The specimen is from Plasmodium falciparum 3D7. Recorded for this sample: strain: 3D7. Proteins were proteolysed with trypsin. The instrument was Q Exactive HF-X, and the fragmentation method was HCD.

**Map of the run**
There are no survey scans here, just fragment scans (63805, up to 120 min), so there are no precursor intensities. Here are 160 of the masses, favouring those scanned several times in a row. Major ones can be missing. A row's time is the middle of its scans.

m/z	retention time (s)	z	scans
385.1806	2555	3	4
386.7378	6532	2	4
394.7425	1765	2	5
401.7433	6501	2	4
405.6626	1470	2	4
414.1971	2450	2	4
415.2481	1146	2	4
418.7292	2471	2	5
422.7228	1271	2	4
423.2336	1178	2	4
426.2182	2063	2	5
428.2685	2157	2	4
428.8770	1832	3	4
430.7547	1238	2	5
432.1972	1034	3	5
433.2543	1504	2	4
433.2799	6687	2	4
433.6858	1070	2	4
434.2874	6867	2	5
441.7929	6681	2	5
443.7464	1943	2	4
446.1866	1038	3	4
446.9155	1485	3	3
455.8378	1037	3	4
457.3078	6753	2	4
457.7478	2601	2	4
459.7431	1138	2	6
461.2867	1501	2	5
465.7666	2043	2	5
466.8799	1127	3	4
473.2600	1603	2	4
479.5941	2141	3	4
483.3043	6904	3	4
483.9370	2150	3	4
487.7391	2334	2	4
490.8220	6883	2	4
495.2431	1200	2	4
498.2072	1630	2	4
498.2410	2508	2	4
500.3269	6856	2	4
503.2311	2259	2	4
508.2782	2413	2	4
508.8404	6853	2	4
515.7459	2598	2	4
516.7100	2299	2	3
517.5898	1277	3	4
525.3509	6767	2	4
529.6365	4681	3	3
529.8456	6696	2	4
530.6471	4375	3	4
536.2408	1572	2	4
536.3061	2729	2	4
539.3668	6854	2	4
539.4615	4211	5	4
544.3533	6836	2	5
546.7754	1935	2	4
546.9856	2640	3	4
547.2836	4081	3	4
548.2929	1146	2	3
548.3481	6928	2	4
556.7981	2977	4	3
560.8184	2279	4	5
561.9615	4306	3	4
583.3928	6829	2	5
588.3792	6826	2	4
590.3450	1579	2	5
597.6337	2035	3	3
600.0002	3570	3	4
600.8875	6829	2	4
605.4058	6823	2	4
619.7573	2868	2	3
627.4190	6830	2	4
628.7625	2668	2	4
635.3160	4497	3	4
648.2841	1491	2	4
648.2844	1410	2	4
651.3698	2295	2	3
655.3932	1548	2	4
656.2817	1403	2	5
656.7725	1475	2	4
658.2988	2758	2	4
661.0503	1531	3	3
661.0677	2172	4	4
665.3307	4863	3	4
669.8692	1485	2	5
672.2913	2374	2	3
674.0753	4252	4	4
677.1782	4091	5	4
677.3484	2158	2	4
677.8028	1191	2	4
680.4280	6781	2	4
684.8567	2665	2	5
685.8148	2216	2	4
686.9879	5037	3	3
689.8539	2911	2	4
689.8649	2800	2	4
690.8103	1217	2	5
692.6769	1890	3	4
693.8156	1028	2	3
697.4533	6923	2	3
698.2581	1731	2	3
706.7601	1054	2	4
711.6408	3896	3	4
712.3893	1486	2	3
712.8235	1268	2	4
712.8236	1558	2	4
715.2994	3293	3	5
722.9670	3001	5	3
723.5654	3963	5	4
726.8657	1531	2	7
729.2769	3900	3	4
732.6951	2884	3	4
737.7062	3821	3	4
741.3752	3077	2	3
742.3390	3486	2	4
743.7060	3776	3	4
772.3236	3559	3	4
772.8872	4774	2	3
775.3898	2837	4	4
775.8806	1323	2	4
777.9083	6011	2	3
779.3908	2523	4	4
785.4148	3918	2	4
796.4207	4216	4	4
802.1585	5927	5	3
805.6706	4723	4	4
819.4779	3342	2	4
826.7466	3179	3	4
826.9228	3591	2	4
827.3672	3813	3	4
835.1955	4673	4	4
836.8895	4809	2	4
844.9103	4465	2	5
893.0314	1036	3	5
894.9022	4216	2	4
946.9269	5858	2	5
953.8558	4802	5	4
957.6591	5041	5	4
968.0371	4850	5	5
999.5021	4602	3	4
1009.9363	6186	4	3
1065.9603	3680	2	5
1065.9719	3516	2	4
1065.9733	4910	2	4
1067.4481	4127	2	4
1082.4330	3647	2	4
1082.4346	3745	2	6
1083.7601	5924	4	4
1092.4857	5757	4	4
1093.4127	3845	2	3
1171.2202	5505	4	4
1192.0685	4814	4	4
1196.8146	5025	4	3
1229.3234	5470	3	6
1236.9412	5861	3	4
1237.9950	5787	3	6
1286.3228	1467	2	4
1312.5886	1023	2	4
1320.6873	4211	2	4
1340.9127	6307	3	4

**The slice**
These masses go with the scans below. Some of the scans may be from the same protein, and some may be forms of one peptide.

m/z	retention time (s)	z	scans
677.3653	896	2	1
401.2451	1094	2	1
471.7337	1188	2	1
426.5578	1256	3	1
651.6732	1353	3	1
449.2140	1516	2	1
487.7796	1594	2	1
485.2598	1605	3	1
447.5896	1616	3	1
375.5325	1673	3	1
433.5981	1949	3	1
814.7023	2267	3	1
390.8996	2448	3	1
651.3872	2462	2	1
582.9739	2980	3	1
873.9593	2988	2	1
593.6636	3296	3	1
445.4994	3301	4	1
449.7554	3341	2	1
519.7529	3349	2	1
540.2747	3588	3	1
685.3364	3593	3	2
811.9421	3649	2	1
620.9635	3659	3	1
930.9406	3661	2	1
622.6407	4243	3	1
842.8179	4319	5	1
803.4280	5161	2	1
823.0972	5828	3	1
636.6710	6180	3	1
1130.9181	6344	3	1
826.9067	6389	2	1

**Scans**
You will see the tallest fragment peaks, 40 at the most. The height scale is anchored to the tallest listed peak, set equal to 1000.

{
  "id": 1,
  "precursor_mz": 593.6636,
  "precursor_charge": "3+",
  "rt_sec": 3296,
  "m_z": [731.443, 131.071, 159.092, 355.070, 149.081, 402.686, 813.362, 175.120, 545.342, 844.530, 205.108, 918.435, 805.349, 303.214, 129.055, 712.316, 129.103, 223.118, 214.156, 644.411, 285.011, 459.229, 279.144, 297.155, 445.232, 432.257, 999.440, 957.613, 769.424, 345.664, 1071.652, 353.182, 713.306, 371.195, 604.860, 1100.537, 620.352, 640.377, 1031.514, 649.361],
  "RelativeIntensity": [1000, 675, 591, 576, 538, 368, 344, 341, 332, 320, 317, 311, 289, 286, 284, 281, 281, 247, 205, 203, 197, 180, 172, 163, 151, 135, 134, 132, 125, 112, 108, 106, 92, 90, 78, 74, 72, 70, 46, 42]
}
Peptide candidates:
* QLEEAHNLISVLEKR 0.99
From: Merozoite surface protein 1 (MSP1, Q8I0U8)
Ions assigned: 175.12 is y1, 214.16 is a2, 303.21 is y2, 345.66 is b6-H2O++, 353.18 is b3-H2O, 371.20 is b3, 402.69 is b7-H2O++, 432.26 is y3, 459.23 is b8-H2O++, 545.34 is y4, 604.86 is y10++, 640.38 is y11++, 644.41 is y5, 731.44 is y6, 769.42 is y13++, 805.35 is b7-NH3, 844.53 is y7, 918.44 is b8-NH3, 957.61 is y8, 1031.51 is b9-NH3, 1071.65 is y9

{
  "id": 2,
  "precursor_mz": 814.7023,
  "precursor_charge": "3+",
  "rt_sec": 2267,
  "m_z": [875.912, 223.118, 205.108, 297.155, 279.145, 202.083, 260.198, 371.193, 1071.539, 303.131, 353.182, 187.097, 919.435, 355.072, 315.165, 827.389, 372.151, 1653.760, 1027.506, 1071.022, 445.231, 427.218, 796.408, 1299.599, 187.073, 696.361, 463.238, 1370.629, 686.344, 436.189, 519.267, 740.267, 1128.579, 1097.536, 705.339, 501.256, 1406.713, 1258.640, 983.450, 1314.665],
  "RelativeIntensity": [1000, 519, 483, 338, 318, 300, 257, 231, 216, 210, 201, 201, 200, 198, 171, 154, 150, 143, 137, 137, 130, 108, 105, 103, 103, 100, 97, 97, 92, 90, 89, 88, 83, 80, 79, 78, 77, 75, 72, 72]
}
Peptide candidates:
* SNTSSGASPPADASDSDAKSYADLK 0.90
From: Merozoite surface protein 1 (MSP1, Q8I0U8)
Ions assigned: 202.08 is b2, 260.20 is y2, 303.13 is b3, 315.17 is internal DAK, 353.18 is internal ASPP, 372.15 is b4-H2O, 696.36 is y6, 827.39 is y16++, 875.91 is y17++, 919.44 is y18++, 983.45 is y20++, 1097.54 is y10, 1299.60 is y12, 1370.63 is y13, 1653.76 is y16

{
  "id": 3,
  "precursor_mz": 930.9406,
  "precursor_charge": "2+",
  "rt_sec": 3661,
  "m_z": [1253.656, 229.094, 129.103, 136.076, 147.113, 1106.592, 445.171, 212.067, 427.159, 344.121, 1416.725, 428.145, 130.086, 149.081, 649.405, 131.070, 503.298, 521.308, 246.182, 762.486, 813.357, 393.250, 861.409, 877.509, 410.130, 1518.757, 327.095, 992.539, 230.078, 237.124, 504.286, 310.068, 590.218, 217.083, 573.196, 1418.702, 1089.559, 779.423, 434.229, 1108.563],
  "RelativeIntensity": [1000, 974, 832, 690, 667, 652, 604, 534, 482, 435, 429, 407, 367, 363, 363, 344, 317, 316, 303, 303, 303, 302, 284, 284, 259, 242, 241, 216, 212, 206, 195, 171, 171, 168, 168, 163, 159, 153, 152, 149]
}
Peptide candidates:
* NNDTYFNDDIKQFVK 0.99
From: Merozoite surface protein 1 (MSP1, Q8I0U8)
Ions assigned: 129.10 is y1-H2O, 130.09 is y1-NH3, 136.08 is Imm-Y, 147.11 is y1, 212.07 is b2-NH3, 217.08 is internal DT, 229.09 is b2, 230.08 is internal ND, 246.18 is y2, 327.10 is b3-NH3, 344.12 is b3, 393.25 is y3, 427.16 is b4-H2O, 428.15 is b4-NH3, 445.17 is b4, 503.30 is y4-H2O, 504.29 is y4-NH3, 521.31 is y4, 590.22 is b5-H2O, 649.41 is y5, 762.49 is y6, 877.51 is y7, 992.54 is y8, 1089.56 is y9-NH3, 1106.59 is y9, 1253.66 is y10, 1416.73 is y11

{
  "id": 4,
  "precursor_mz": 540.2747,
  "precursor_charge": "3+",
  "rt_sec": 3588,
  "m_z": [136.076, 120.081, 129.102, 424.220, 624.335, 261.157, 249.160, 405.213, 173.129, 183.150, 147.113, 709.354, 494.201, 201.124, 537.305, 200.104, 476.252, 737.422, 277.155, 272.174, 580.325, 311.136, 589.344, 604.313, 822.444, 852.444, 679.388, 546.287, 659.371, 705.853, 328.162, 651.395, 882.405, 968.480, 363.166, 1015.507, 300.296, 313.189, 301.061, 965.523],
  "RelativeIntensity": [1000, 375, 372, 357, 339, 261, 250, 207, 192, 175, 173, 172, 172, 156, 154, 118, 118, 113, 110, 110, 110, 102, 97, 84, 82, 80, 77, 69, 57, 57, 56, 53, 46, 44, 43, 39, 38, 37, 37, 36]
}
Peptide candidates:
* LYQAQYDLSIYNK 0.99
From: Merozoite surface protein 1 (MSP1, Q8I0U8)
Ions assigned: 129.10 is y1-H2O, 136.08 is Imm-Y, 147.11 is y1, 173.13 is internal LS-CO, 200.10 is internal QA, 201.12 is internal LS, 249.16 is a2, 261.16 is y2, 277.16 is b2, 328.16 is internal QAQ, 363.17 is internal YQA, 405.21 is b3, 424.22 is y3, 476.25 is b4, 537.31 is y4, 604.31 is b5, 624.34 is y5, 737.42 is y6, 852.44 is y7, 882.41 is b7, 1015.51 is y8

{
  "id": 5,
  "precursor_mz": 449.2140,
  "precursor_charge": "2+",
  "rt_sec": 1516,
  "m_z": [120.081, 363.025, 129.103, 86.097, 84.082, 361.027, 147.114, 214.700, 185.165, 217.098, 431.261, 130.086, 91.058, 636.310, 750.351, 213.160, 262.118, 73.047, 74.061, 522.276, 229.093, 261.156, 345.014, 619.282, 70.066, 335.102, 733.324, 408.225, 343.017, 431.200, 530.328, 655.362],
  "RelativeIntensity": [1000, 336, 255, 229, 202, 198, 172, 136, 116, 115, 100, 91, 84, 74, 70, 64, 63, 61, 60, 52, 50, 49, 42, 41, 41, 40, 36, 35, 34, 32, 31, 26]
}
Peptide candidates:
* FNNNFNK 0.99
From: Merozoite surface protein 1 (MSP1, Q8I0U8)
Ions assigned: 84.08 is Imm-K-NH3, 120.08 is Imm-F, 129.10 is y1-H2O, 130.09 is y1-NH3, 147.11 is y1, 229.09 is internal NN, 261.16 is y2, 262.12 is b2, 408.23 is y3, 522.28 is y4, 619.28 is y5-NH3, 636.31 is y5, 733.32 is y6-NH3, 750.35 is y6

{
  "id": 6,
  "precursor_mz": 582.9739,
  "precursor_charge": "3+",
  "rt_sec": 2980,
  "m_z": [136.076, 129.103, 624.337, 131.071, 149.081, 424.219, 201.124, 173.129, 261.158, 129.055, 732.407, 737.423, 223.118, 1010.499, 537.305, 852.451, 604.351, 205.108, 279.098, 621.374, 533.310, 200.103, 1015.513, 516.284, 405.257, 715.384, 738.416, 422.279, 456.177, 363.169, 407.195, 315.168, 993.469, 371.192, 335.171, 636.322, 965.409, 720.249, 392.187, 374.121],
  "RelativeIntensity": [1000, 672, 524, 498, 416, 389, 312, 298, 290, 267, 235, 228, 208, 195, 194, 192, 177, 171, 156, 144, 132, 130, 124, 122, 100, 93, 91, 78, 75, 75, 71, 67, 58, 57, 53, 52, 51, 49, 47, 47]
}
Compared with scan 4, the neutral mass is about 128.10 Da heavier. The peaks in common include that scan's y2, y3, y4, y5, y6, y7 and y8. Moved by the same mass: that scan's b3 to 533.31 (b4 here), b4 to 604.35 (b5 here), b5 to 732.41 (b6 here), b7 to 1010.50 (b8 here).
Peptide candidates:
* KLYQAQYDLSIYNK 0.99
From: Merozoite surface protein 1 (MSP1, Q8I0U8)
Ions assigned: 129.10 is y1-H2O, 136.08 is Imm-Y, 173.13 is internal LS-CO, 200.10 is internal QA, 201.12 is internal LS, 261.16 is y2, 279.10 is internal YD, 363.17 is internal YQA, 407.20 is y3-NH3, 424.22 is y3, 516.28 is b4-NH3, 533.31 is b4, 537.31 is y4, 604.35 is b5, 624.34 is y5, 715.38 is b6-NH3, 732.41 is b6, 737.42 is y6, 852.45 is y7, 993.47 is b8-NH3, 1010.50 is b8, 1015.51 is y8

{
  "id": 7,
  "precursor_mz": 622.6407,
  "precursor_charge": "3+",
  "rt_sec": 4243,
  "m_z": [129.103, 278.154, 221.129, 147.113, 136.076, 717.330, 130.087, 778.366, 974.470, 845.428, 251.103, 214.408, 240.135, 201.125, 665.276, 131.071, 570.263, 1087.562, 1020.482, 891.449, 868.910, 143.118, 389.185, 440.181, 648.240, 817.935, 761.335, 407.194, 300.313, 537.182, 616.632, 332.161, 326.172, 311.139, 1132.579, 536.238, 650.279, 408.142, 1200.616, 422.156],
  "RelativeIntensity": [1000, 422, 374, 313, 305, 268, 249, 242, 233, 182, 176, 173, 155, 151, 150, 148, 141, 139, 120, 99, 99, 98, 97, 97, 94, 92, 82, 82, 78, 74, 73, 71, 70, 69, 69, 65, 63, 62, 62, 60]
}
Peptide candidates:
* KDYEELLEKFYEMK isolated at M+1 0.99
From: Merozoite surface protein 1 (MSP1, Q8I0U8)
Ions assigned: 129.10 is y1-H2O, 130.09 is y1-NH3, 136.08 is Imm-Y, 147.11 is y1, 278.15 is y2, 311.14 is internal FY, 389.19 is b3-H2O, 407.19 is b3, 408.14 is internal DYE, 422.16 is internal YEE, 440.18 is internal FYE, 536.24 is b4, 537.18 is internal DYEE, 570.26 is y4, 616.63 is prec-NH3+++, 665.28 is b5, 717.33 is y5, 761.34 is b6-NH3, 778.37 is b6, 845.43 is y6, 868.91 is y13++, 891.45 is b7, 974.47 is y7, 1020.48 is b8, 1087.56 is y8

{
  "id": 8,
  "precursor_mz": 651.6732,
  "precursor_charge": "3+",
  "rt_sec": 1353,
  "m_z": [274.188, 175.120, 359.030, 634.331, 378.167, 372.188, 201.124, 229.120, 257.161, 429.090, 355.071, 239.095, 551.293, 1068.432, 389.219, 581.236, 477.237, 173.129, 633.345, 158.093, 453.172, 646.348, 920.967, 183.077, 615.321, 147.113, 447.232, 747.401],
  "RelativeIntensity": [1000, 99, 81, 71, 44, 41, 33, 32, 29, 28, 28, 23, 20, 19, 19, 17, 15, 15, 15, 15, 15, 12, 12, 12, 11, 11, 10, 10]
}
Peptide candidates:
* IDLEEKNINHTKEQNK 0.90
From: Merozoite surface protein 1 (MSP1, Q8I0U8)
Ions assigned: 147.11 is y1, 201.12 is a2, 229.12 is b2, 372.19 is y3-NH3, 389.22 is y3, 646.35 is y5, 747.40 is y6

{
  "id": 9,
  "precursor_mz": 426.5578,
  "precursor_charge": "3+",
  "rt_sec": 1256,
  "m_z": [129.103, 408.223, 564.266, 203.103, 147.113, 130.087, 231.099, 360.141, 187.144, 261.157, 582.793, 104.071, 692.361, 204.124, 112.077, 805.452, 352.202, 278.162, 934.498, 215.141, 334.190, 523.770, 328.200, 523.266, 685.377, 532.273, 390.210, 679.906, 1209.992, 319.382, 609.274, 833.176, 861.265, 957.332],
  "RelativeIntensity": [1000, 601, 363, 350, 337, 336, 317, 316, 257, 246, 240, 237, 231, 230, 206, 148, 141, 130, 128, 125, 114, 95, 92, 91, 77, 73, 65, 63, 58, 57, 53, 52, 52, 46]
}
Peptide candidates:
* LTEEIKSSENK 0.99
From: Merozoite surface protein 1 (MSP1, Q8I0U8)
Ions assigned: 129.10 is y1-H2O, 130.09 is y1-NH3, 147.11 is y1, 187.14 is a2, 215.14 is b2, 261.16 is y2, 360.14 is internal TEE, 523.27 is y9-H2O++, 523.77 is y9-H2O++ isotope, 532.27 is y9++, 564.27 is y5, 582.79 is y10++, 692.36 is y6, 805.45 is y7, 934.50 is y8

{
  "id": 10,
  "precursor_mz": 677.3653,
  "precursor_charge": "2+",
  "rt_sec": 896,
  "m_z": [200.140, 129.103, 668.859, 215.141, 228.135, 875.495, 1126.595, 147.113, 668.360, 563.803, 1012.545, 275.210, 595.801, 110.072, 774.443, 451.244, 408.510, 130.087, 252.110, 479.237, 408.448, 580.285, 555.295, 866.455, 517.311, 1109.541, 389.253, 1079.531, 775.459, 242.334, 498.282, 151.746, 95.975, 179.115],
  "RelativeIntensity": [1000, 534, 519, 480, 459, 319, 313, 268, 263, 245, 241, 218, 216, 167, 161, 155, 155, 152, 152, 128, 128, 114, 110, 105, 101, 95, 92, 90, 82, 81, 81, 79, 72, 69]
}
Peptide candidates:
* NINHTKEQNKK 0.99
From: Merozoite surface protein 1 (MSP1, Q8I0U8)
Ions assigned: 110.07 is Imm-H, 129.10 is y1-H2O, 130.09 is y1-NH3, 147.11 is y1, 200.14 is a2, 228.14 is b2, 252.11 is internal NH, 275.21 is y2, 389.25 is y3, 451.24 is a4, 479.24 is b4, 517.31 is y4, 555.30 is y9-NH3++, 563.80 is y9++, 580.29 is b5, 595.80 is b10-NH3++, 668.36 is prec-H2O++, 668.86 is prec-NH3++, 774.44 is y6, 875.50 is y7, 1012.55 is y8, 1079.53 is b9, 1126.60 is y9

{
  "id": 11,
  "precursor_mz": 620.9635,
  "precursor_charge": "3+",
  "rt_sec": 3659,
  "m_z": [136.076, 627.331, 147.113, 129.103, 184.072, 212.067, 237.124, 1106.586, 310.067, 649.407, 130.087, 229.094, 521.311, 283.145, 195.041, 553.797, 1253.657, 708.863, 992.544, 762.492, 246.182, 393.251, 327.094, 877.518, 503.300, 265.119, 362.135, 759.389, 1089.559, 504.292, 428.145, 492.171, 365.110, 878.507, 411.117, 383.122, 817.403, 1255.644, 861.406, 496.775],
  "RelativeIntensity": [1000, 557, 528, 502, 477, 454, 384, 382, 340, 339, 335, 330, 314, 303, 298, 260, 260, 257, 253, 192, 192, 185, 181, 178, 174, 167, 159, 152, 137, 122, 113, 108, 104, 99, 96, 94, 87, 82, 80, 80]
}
The same neutral mass as scan 3, in a different charge state and at about the same time. The peaks in common include scan 3's y3, y4, y5, y6, y7, y8, y9 and y10.
Peptide candidates:
* NNDTYFNDDIKQFVK 0.99
From: Merozoite surface protein 1 (MSP1, Q8I0U8)
Ions assigned: 129.10 is y1-H2O, 130.09 is y1-NH3, 136.08 is Imm-Y, 147.11 is y1, 212.07 is b2-NH3, 229.09 is b2, 237.12 is internal TY-CO, 246.18 is y2, 265.12 is internal TY, 327.09 is b3-NH3, 393.25 is y3, 428.15 is b4-NH3, 492.17 is internal FNDD, 496.78 is y8++, 503.30 is y4-H2O, 521.31 is y4, 553.80 is y9++, 627.33 is y10++, 649.41 is y5, 708.86 is y11++, 759.39 is y12++, 762.49 is y6, 877.52 is y7, 992.54 is y8, 1089.56 is y9-NH3, 1106.59 is y9, 1253.66 is y10

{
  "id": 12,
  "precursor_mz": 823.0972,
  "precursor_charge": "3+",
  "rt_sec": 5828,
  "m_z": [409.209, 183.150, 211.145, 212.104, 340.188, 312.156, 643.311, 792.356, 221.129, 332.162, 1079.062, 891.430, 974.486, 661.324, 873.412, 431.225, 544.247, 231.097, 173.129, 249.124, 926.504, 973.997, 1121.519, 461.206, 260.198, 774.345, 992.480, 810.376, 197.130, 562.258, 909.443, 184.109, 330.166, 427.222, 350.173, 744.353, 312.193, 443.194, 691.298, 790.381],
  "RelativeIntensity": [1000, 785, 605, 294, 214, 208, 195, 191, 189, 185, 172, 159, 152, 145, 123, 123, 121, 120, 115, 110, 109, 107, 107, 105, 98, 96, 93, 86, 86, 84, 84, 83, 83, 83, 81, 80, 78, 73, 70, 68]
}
Peptide candidates:
* VPNPLTISTTEMEKFYENILK 0.90
From: Merozoite surface protein 1 (MSP1, Q8I0U8)
Ions assigned: 197.13 is b2, 260.20 is y2, 926.50 is y7, 974.00 is y16++, 1079.06 is y18++

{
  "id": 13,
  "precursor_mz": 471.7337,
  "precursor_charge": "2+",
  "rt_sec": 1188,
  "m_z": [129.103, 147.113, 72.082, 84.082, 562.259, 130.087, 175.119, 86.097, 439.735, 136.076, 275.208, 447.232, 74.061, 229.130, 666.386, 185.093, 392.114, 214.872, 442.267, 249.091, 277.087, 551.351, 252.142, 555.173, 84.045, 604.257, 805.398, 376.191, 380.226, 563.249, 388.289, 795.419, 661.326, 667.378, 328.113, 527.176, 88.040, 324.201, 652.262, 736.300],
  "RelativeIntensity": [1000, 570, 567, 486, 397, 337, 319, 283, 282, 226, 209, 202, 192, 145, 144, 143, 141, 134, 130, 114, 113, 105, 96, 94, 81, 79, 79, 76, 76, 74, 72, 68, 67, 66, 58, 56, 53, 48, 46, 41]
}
Peptide candidates:
* M[Oxidation]EDYIKK 0.99
From: Merozoite surface protein 1 (MSP1, Q8I0U8)
Ions assigned: 84.05 is Imm-E-H2O, 84.08 is Imm-K-NH3, 86.10 is Imm-L/I, 88.04 is Imm-D, 129.10 is y1-H2O, 130.09 is y1-NH3, 136.08 is Imm-Y, 147.11 is y1, 249.09 is a2, 275.21 is y2, 277.09 is b2, 328.11 is b3-CH4SO, 388.29 is y3, 392.11 is b3, 439.74 is prec-CH4SO++, 551.35 is y4, 555.17 is b4, 666.39 is y5, 795.42 is y6

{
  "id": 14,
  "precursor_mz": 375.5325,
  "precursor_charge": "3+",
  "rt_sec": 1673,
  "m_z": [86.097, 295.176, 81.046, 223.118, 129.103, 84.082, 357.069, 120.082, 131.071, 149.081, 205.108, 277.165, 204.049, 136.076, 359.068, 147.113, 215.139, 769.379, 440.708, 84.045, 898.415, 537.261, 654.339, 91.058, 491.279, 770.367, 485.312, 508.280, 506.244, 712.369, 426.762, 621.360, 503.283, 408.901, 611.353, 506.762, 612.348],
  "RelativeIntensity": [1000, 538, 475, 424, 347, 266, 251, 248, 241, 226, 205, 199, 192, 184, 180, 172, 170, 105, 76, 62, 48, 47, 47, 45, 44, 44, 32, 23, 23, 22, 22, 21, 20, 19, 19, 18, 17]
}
Peptide candidates:
* LLEDYEKSK 0.95
From: Merozoite surface protein 1 (MSP1, Q8I0U8)
Ions assigned: 84.05 is Imm-E-H2O, 84.08 is Imm-K-NH3, 86.10 is Imm-L/I, 129.10 is y1-H2O, 136.08 is Imm-Y, 147.11 is y1, 440.71 is y7-H2O++, 491.28 is y4, 506.24 is y8++, 654.34 is y5, 769.38 is y6, 898.42 is y7

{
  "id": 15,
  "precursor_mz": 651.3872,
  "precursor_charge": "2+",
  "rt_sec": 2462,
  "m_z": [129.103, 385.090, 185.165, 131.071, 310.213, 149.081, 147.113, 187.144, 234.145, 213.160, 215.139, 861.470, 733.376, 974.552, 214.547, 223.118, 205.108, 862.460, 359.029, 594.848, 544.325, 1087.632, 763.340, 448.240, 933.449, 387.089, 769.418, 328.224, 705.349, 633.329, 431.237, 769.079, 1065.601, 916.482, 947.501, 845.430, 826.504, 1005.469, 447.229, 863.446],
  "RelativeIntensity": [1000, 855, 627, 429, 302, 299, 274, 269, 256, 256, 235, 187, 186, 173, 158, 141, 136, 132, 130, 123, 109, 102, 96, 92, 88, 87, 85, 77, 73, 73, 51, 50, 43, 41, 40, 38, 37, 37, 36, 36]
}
Peptide candidates:
* LTLLKEQLESK 0.99
From: Merozoite surface protein 1 (MSP1, Q8I0U8)
Ions assigned: 129.10 is y1-H2O, 147.11 is y1, 187.14 is a2, 215.14 is b2, 234.15 is y2, 310.21 is b3-H2O, 328.22 is b3, 431.24 is y7++, 544.33 is y9++, 594.85 is y10++, 733.38 is y6, 826.50 is b7, 861.47 is y7, 974.55 is y8, 1087.63 is y9

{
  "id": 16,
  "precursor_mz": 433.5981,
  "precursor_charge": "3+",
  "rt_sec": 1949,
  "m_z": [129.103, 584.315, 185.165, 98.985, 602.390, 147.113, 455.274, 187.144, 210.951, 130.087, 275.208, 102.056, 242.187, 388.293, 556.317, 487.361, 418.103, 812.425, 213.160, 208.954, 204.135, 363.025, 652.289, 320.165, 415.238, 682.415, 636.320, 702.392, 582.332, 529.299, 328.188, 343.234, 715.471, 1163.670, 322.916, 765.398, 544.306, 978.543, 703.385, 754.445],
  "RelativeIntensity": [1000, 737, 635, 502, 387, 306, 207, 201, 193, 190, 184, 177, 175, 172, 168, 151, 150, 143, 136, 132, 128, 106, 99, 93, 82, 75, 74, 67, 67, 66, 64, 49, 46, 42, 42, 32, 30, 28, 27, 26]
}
Peptide candidates:
* IRANELDVLKK 0.99
From: Merozoite surface protein 1 (MSP1, Q8I0U8)
Ions assigned: 102.06 is Imm-E, 129.10 is y1-H2O, 130.09 is y1-NH3, 147.11 is y1, 275.21 is y2, 328.19 is internal LDV, 388.29 is y3, 455.27 is b4, 487.36 is y4, 556.32 is a5, 584.32 is b5, 602.39 is y5, 715.47 is y6, 812.43 is b7

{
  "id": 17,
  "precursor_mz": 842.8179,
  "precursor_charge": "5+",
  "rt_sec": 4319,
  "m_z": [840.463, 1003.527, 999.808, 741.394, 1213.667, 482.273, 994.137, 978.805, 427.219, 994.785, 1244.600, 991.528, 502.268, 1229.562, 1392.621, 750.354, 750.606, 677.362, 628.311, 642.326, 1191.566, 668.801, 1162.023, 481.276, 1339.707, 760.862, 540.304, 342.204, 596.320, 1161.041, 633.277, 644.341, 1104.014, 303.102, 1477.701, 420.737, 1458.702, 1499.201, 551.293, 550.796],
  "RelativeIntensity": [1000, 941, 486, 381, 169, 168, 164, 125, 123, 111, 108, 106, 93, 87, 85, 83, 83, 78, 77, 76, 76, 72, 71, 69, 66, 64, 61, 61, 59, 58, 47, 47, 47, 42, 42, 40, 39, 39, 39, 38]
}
Peptide candidates:
* VPYPNGIVYPLPLTDIHNSLAADNDKNSYGDLM[Oxidation]NPHTK 0.90
From: Merozoite surface protein 1 (MSP1, Q8I0U8)
Ions assigned: 427.22 is internal PLTD, 481.28 is internal PNGIV, 482.27 is y4, 540.30 is internal PLTDI, 596.32 is y5, 628.31 is b6, 642.33 is internal PYPNGI, 644.34 is internal PNGIVY, 677.36 is internal PLTDIH, 741.39 is b7, 760.86 is y13++, 840.46 is b8, 999.81 is y27+++, 1003.53 is b9, 1104.01 is y20++, 1161.04 is y21++, 1191.57 is y10, 1213.67 is b11, 1229.56 is y22++, 1392.62 is y12, 1499.20 is y27++

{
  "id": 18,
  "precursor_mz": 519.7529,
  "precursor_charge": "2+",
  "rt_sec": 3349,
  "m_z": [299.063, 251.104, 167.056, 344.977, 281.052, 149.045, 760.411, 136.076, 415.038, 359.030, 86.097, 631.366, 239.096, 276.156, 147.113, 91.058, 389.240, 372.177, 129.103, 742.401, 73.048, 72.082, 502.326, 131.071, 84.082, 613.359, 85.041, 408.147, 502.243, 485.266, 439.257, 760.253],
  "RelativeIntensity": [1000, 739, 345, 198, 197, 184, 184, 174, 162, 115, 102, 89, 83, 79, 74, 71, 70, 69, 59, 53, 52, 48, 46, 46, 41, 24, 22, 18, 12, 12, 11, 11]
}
Peptide candidates:
* DYEELLEK 0.99
From: Merozoite surface protein 1 (MSP1, Q8I0U8)
Ions assigned: 84.08 is Imm-K-NH3, 86.10 is Imm-L/I, 129.10 is y1-H2O, 136.08 is Imm-Y, 147.11 is y1, 251.10 is a2, 276.16 is y2, 372.18 is internal EEL, 389.24 is y3, 502.33 is y4, 613.36 is y5-H2O, 631.37 is y5, 742.40 is y6-H2O, 760.41 is y6

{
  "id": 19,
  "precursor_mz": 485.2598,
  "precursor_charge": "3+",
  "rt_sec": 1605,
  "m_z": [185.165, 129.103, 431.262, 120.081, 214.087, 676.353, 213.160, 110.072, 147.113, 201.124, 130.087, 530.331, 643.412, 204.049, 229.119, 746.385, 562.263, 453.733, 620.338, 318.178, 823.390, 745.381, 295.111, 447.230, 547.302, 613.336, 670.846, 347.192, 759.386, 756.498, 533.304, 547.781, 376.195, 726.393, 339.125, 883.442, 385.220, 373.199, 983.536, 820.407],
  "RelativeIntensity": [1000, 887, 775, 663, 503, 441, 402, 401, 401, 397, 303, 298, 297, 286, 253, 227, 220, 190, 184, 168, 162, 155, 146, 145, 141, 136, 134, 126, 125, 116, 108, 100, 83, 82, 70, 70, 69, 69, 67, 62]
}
Peptide candidates:
* IDLEEKNINHTK 0.99
From: Merozoite surface protein 1 (MSP1, Q8I0U8)
Ions assigned: 110.07 is Imm-H, 129.10 is y1-H2O, 130.09 is y1-NH3, 147.11 is y1, 201.12 is a2, 229.12 is b2, 385.22 is y3, 547.78 is y9-H2O++, 613.34 is y10++, 670.85 is y11++, 726.39 is y6, 983.54 is y8

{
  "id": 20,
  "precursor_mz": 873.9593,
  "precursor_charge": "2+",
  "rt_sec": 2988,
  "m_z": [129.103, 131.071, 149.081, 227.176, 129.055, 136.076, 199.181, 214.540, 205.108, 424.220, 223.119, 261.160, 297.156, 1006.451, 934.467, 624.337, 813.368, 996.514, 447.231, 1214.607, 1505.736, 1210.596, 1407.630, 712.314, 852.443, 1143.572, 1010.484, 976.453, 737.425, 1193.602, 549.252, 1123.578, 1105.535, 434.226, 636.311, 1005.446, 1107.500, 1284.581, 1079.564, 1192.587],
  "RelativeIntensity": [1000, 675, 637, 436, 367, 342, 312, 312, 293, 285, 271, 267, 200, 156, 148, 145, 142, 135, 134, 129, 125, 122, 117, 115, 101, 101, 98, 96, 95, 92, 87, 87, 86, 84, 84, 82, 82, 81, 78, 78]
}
Same neutral mass as scan 6, at another charge and at about the same time. The peaks in common include scan 6's b8, y2, y3, y5, y6 and y7.
Peptide candidates:
* KLYQAQYDLSIYNK 0.99
From: Merozoite surface protein 1 (MSP1, Q8I0U8)
Ions assigned: 129.10 is y1-H2O, 136.08 is Imm-Y, 261.16 is y2, 424.22 is y3, 624.34 is y5, 737.43 is y6, 852.44 is y7, 1010.48 is b8, 1123.58 is b9, 1143.57 is y9, 1192.59 is b10-H2O, 1193.60 is b10-NH3, 1210.60 is b10, 1214.61 is y10, 1505.74 is y12

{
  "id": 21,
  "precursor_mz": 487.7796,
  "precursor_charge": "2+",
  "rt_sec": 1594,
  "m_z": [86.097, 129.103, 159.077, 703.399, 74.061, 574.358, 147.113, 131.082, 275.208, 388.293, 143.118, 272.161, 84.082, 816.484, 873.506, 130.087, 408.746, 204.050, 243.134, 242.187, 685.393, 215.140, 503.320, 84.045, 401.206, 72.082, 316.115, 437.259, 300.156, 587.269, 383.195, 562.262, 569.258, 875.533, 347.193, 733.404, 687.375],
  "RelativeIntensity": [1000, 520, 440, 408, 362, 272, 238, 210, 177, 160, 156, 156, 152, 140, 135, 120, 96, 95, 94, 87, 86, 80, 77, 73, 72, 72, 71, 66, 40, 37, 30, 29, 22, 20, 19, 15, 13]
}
Peptide candidates:
* TGLEADIKK 0.99
From: Merozoite surface protein 1 (MSP1, Q8I0U8)
Ions assigned: 74.06 is a1, 84.05 is Imm-E-H2O, 84.08 is Imm-K-NH3, 86.10 is Imm-L/I, 129.10 is y1-H2O, 130.09 is y1-NH3, 131.08 is a2, 147.11 is y1, 159.08 is b2, 215.14 is internal LE-CO, 242.19 is internal IK, 243.13 is internal LE, 272.16 is b3, 275.21 is y2, 300.16 is internal GLE, 316.12 is internal EAD, 383.20 is b4-H2O, 388.29 is y3, 401.21 is b4, 408.75 is y7++, 437.26 is y8++, 503.32 is y4, 569.26 is b6-H2O, 574.36 is y5, 587.27 is b6, 685.39 is y6-H2O, 703.40 is y6, 816.48 is y7, 873.51 is y8

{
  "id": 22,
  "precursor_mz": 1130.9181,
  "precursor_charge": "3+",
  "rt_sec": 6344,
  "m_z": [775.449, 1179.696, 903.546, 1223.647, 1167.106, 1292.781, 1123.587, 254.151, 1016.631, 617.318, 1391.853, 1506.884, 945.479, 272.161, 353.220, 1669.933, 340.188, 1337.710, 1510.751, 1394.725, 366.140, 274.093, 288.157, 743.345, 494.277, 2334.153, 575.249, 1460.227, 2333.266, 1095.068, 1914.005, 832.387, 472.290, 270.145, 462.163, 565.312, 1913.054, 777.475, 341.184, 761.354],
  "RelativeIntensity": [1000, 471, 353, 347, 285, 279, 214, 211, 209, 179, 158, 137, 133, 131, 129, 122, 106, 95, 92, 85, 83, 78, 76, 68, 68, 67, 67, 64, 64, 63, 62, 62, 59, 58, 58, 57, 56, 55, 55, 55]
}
Peptide candidates:
* AISVTMDNILSGFENEYDVIYLKPLAGVYR 0.99
From: Merozoite surface protein 1 (MSP1, Q8I0U8)
Ions assigned: 254.15 is b3-H2O, 270.15 is internal SVT-H2O, 272.16 is b3, 288.16 is internal SVT, 353.22 is b4-H2O, 494.28 is y4, 565.31 is y5, 775.45 is y7, 832.39 is b8, 903.55 is y8, 945.48 is b9, 1016.63 is y9, 1095.07 is y18++, 1123.59 is y19++, 1167.11 is y20++, 1179.70 is y10, 1223.65 is y21++, 1292.78 is y11, 1391.85 is y12, 1394.73 is y24++, 1460.23 is y25++, 1506.88 is y13, 1510.75 is y26++, 1669.93 is y14, 1913.05 is y16

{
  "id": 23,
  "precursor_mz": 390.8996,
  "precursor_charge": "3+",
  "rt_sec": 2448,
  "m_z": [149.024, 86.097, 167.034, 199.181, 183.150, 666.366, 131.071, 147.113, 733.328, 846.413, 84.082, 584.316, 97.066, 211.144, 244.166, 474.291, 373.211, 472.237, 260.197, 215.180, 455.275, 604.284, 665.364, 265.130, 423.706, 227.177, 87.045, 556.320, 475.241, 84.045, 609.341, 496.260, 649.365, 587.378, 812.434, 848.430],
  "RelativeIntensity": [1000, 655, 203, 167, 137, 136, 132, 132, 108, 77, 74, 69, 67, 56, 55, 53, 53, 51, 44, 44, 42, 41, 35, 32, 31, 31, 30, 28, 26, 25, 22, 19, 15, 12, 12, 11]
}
Relative to scan 16, this peptide measures about 128.10 Da lighter. Shared peaks include scan 16's b4, b5, b7 and y1. Shifted by that mass: that scan's y3 to 260.20 (y2 here), y5 to 474.29 (y4 here), y6 to 587.38 (y5 here).
Peptide candidates:
* IRANELDVLK 0.99
From: Merozoite surface protein 1 (MSP1, Q8I0U8)
Ions assigned: 84.05 is Imm-E-H2O, 84.08 is Imm-K-NH3, 86.10 is Imm-L/I, 147.11 is y1, 260.20 is y2, 455.28 is b4, 474.29 is y4, 556.32 is a5, 584.32 is b5, 587.38 is y5, 812.43 is b7

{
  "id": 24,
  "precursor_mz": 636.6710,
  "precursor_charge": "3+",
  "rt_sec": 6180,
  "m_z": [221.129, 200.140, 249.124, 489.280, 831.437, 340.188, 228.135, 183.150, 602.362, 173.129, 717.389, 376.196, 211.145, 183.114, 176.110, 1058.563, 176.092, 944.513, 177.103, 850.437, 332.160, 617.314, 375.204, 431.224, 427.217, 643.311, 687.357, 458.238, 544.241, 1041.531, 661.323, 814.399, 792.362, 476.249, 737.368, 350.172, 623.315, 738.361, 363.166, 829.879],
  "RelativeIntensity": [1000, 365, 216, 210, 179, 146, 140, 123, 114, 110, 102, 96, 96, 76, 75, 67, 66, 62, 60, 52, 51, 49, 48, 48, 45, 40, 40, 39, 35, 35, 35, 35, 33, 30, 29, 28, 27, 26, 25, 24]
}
Peptide candidates:
* NIFTFNLNLNDILNSR 0.50
* NIFTFNLNLNDIINSR 0.50
From: Merozoite surface protein 1 (MSP1, Q8I0U8)
Ions assigned under the best match: 200.14 is a2, 228.14 is b2, 363.17 is internal TFN, 375.20 is b3, 376.20 is y3, 458.24 is b4-H2O, 476.25 is b4, 489.28 is y4, 602.36 is y5, 623.32 is b5, 717.39 is y6, 737.37 is b6, 814.40 is y7-NH3, 831.44 is y7, 850.44 is b7, 944.51 is y8, 1041.53 is y9-NH3, 1058.56 is y9

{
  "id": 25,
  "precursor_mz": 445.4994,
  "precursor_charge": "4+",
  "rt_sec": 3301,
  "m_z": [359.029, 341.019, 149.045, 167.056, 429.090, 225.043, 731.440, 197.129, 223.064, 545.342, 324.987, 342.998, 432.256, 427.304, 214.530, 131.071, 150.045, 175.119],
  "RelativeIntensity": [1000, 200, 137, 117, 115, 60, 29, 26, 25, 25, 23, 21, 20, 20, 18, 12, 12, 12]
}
Same neutral mass as scan 1, at another charge and at about the same time. The peaks in common include scan 1's y1, y3, y4 and y6.
Peptide candidates:
* QLEEAHNLISVLEKR 0.90
From: Merozoite surface protein 1 (MSP1, Q8I0U8)
Ions assigned: 175.12 is y1, 432.26 is y3, 545.34 is y4, 731.44 is y6

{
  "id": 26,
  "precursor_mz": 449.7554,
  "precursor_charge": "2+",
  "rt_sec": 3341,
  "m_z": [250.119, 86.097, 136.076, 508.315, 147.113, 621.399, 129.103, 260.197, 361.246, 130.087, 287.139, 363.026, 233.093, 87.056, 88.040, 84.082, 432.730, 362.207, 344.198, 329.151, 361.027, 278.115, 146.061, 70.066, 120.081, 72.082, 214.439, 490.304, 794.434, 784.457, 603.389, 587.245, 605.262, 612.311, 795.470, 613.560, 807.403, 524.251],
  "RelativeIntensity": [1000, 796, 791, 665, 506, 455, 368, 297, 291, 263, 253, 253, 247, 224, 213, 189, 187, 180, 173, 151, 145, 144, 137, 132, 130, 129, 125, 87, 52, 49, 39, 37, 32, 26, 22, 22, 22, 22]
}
Peptide candidates:
* NYLFTIK 0.99
From: Merozoite surface protein 1 (MSP1, Q8I0U8)
Ions assigned: 84.08 is Imm-K-NH3, 86.10 is Imm-L/I, 87.06 is a1, 120.08 is Imm-F, 129.10 is y1-H2O, 130.09 is y1-NH3, 136.08 is Imm-Y, 147.11 is y1, 250.12 is a2, 260.20 is y2, 278.12 is b2, 344.20 is internal LFT-H2O, 361.25 is y3, 362.21 is internal LFT, 490.30 is y4-H2O, 508.32 is y4, 603.39 is y5-H2O, 621.40 is y5, 784.46 is y6

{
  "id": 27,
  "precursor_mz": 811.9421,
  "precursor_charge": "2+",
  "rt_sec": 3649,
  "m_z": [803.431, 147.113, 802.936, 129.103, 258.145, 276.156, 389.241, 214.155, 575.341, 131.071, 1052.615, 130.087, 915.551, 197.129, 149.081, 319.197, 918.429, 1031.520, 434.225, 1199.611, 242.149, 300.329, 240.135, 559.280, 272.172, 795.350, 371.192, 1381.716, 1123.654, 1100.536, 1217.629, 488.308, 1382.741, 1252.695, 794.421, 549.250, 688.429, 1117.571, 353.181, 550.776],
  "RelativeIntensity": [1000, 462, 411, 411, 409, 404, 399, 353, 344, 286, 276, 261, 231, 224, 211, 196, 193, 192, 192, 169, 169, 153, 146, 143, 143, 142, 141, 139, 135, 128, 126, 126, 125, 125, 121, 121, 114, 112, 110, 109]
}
Relative to scan 25, the neutral mass is about 156.10 Da lighter. Moved by the same mass: scan 25's y3 to 276.16 (y2 here), y4 to 389.24 (y3 here), y6 to 575.34 (y5 here).
Peptide candidates:
* QLEEAHNLISVLEK 0.99
From: Merozoite surface protein 1 (MSP1, Q8I0U8)
Ions assigned: 129.10 is y1-H2O, 130.09 is y1-NH3, 147.11 is y1, 214.16 is a2, 242.15 is b2, 258.15 is y2-H2O, 276.16 is y2, 353.18 is b3-H2O, 371.19 is b3, 389.24 is y3, 488.31 is y4, 559.28 is b10-H2O++, 575.34 is y5, 688.43 is y6, 802.94 is prec-H2O++, 803.43 is prec-NH3++, 915.55 is y8, 918.43 is b8-NH3, 1031.52 is b9-NH3, 1052.62 is y9, 1117.57 is b10-H2O, 1123.65 is y10, 1217.63 is b11-NH3, 1252.70 is y11, 1381.72 is y12

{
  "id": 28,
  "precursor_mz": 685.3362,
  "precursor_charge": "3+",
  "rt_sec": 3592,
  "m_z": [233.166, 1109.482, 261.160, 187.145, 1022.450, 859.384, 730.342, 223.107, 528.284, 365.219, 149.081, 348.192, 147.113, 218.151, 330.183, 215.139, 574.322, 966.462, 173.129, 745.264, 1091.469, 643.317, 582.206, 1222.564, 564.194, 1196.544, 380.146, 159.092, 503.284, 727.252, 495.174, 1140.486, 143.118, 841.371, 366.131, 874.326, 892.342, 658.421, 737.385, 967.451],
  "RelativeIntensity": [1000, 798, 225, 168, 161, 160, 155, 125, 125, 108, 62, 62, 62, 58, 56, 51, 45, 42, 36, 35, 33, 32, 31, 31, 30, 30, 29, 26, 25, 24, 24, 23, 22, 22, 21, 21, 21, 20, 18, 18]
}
Peptide candidates:
* TLSEVSIQTEDNYANLEK 0.90
From: Merozoite surface protein 1 (MSP1, Q8I0U8)
Ions assigned: 147.11 is y1, 187.15 is a2, 215.14 is b2, 503.28 is y4, 574.32 is y5, 737.39 is y6, 966.46 is y8, 1196.54 is y10

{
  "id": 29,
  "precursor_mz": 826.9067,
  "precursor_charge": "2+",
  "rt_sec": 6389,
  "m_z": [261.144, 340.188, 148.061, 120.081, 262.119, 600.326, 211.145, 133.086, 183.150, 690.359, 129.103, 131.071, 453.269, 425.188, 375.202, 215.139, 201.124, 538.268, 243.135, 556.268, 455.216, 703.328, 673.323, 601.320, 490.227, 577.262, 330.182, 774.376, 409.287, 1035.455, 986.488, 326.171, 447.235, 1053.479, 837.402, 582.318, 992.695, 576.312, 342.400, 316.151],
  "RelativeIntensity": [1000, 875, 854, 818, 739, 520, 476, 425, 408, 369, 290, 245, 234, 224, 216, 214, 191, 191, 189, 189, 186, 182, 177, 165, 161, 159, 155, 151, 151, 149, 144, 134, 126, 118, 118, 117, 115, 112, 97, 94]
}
Peptide candidates:
* FNIDSLFTDPLELE 0.99
From: Merozoite surface protein 1 (MSP1, Q8I0U8)
Ions assigned: 120.08 is Imm-F, 148.06 is y1, 183.15 is internal PL-CO, 201.12 is internal SL, 211.15 is internal PL, 243.14 is y2-H2O, 261.14 is y2, 262.12 is b2, 316.15 is internal IDS, 326.17 is internal DPL, 340.19 is internal PLE, 375.20 is b3, 453.27 is internal PLEL, 455.22 is internal DPLE, 490.23 is b4, 577.26 is b5, 582.32 is y5-H2O, 600.33 is y5, 673.32 is b6-NH3, 837.40 is b7, 1053.48 is b9

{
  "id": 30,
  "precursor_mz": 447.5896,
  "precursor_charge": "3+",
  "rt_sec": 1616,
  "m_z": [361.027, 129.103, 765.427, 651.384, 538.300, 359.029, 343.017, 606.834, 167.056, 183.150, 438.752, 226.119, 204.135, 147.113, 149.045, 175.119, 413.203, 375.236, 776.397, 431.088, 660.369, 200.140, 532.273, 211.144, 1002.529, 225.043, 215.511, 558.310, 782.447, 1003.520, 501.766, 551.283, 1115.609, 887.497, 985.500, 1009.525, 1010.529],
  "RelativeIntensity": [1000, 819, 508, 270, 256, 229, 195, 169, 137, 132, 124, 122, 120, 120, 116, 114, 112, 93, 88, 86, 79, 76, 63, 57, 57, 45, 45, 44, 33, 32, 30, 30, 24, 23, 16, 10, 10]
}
Peptide candidates:
* KPLDNIKDNVGK 0.90
From: Merozoite surface protein 1 (MSP1, Q8I0U8)
Ions assigned: 129.10 is y1-H2O, 147.11 is y1, 204.14 is y2, 501.77 is y9++, 532.27 is y5, 551.28 is b5-NH3, 558.31 is y10++, 606.83 is y11++, 660.37 is y6, 887.50 is y8, 985.50 is y9-NH3, 1002.53 is y9, 1115.61 is y10

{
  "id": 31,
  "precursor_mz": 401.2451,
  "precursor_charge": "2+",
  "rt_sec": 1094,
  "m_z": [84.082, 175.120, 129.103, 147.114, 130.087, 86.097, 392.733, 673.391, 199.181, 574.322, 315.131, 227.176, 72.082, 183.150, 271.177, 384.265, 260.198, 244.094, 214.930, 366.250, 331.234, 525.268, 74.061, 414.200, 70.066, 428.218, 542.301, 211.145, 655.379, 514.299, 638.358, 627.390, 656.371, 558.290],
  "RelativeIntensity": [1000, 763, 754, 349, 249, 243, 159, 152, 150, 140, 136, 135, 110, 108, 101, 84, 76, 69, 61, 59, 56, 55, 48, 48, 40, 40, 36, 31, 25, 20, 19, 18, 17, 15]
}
Peptide candidates:
* KVNEALK 0.99
From: Merozoite surface protein 1 (MSP1, Q8I0U8)
Ions assigned: 72.08 is Imm-V, 84.08 is Imm-K-NH3, 86.10 is Imm-L/I, 129.10 is y1-H2O, 130.09 is y1-NH3, 147.11 is y1, 211.15 is b2-NH3, 260.20 is y2, 315.13 is internal NEA, 331.23 is y3, 392.73 is prec-NH3++, 414.20 is internal VNEA, 428.22 is internal NEAL, 525.27 is b5-NH3, 574.32 is y5, 638.36 is b6-NH3, 655.38 is b6, 656.37 is y6-NH3, 673.39 is y6

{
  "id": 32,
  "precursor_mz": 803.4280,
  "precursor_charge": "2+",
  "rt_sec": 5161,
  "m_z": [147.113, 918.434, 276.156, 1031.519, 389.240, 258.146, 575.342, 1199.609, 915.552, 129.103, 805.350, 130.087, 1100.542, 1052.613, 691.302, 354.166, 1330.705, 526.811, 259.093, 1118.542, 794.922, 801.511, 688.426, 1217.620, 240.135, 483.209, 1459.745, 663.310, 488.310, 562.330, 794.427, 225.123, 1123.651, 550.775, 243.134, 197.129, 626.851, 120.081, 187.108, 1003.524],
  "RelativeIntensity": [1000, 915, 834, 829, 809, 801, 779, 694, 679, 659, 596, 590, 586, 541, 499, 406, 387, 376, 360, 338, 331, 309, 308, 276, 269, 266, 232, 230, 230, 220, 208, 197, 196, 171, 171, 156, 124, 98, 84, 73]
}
Compared with scan 27, the neutral mass is about 17.03 Da lighter. Shared peaks include scan 27's y2, y3, y4, y5, y6, y8, y9 and y10. Shifted by that mass: that scan's b2 to 225.12, b3 to 354.17.
Peptide candidates:
* [Gln->pyro-Glu]-QLEEAHNLISVLEK 0.99
From: Merozoite surface protein 1 (MSP1, Q8I0U8)
Ions assigned: 129.10 is y1-H2O, 130.09 is y1-NH3, 147.11 is y1, 187.11 is internal SV, 197.13 is a2, 225.12 is b2, 243.13 is internal LE, 258.15 is y2-H2O, 259.09 is internal EE, 276.16 is y2, 354.17 is b3, 389.24 is y3, 483.21 is b4, 488.31 is y4, 526.81 is y9++, 550.78 is b10-H2O++, 562.33 is y10++, 575.34 is y5, 626.85 is y11++, 663.31 is a6, 688.43 is y6, 691.30 is b6, 794.43 is prec-H2O++, 794.92 is prec-NH3++, 801.51 is y7, 805.35 is b7, 915.55 is y8, 918.43 is b8, 1003.52 is a9, 1031.52 is b9, 1052.61 is y9, 1100.54 is b10-H2O, 1118.54 is b10, 1123.65 is y10, 1199.61 is b11-H2O, 1217.62 is b11, 1330.71 is b12, 1459.75 is b13

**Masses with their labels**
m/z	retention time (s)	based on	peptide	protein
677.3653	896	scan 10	NINHTKEQNKK	MSP1
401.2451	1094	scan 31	KVNEALK	MSP1
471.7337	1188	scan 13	M[Oxidation]EDYIKK	MSP1
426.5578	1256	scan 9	LTEEIKSSENK	MSP1
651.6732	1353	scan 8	IDLEEKNINHTKEQNK	MSP1
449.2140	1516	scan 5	FNNNFNK	MSP1
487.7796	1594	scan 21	TGLEADIKK	MSP1
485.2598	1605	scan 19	IDLEEKNINHTK	MSP1
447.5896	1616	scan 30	KPLDNIKDNVGK	MSP1
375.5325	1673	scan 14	LLEDYEKSK	MSP1
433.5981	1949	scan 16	IRANELDVLKK	MSP1
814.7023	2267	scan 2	SNTSSGASPPADASDSDAKSYADLK	MSP1
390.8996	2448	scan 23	IRANELDVLK	MSP1
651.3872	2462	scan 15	LTLLKEQLESK	MSP1
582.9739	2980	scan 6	KLYQAQYDLSIYNK	MSP1
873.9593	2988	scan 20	KLYQAQYDLSIYNK	MSP1
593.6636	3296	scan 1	QLEEAHNLISVLEKR	MSP1
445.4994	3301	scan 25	QLEEAHNLISVLEKR	MSP1
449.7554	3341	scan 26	NYLFTIK	MSP1
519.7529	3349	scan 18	DYEELLEK	MSP1
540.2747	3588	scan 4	LYQAQYDLSIYNK	MSP1
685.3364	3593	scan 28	TLSEVSIQTEDNYANLEK	MSP1
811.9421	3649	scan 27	QLEEAHNLISVLEK	MSP1
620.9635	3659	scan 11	NNDTYFNDDIKQFVK	MSP1
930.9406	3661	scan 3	NNDTYFNDDIKQFVK	MSP1
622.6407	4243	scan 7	KDYEELLEKFYEMK isolated at M+1	MSP1
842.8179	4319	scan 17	VPYPNGIVYPLPLTDIHNSLAADNDKNSYGDLM[Oxidation]NPHTK	MSP1
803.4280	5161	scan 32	[Gln->pyro-Glu]-QLEEAHNLISVLEK	MSP1
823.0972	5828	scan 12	VPNPLTISTTEMEKFYENILK	MSP1
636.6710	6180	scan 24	NIFTFNLNLNDILNSR (I or L uncertain)	MSP1
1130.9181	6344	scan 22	AISVTMDNILSGFENEYDVIYLKPLAGVYR	MSP1
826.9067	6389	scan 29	FNIDSLFTDPLELE	MSP1

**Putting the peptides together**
- Scans 1, 2, 3, 4, 5, 6, 7, 8, 9, 10, 11, 12, 13, 14, 15, 16, 17, 18, 19, 20, 21, 22, 23, 24, 25, 26, 27, 28, 29, 30, 31 and 32: 28 peptides of Merozoite surface protein 1 (MSP1, Q8I0U8). These scans cover residues 120-144, 149-155, 224-234, 241-259, 292-320, 378-391, 419-456, 481-527, 593-612, 988-1023, 1085-1095, 1154-1171, 1227-1233, 1327-1356 and 1365-1380 of its 1720 residues.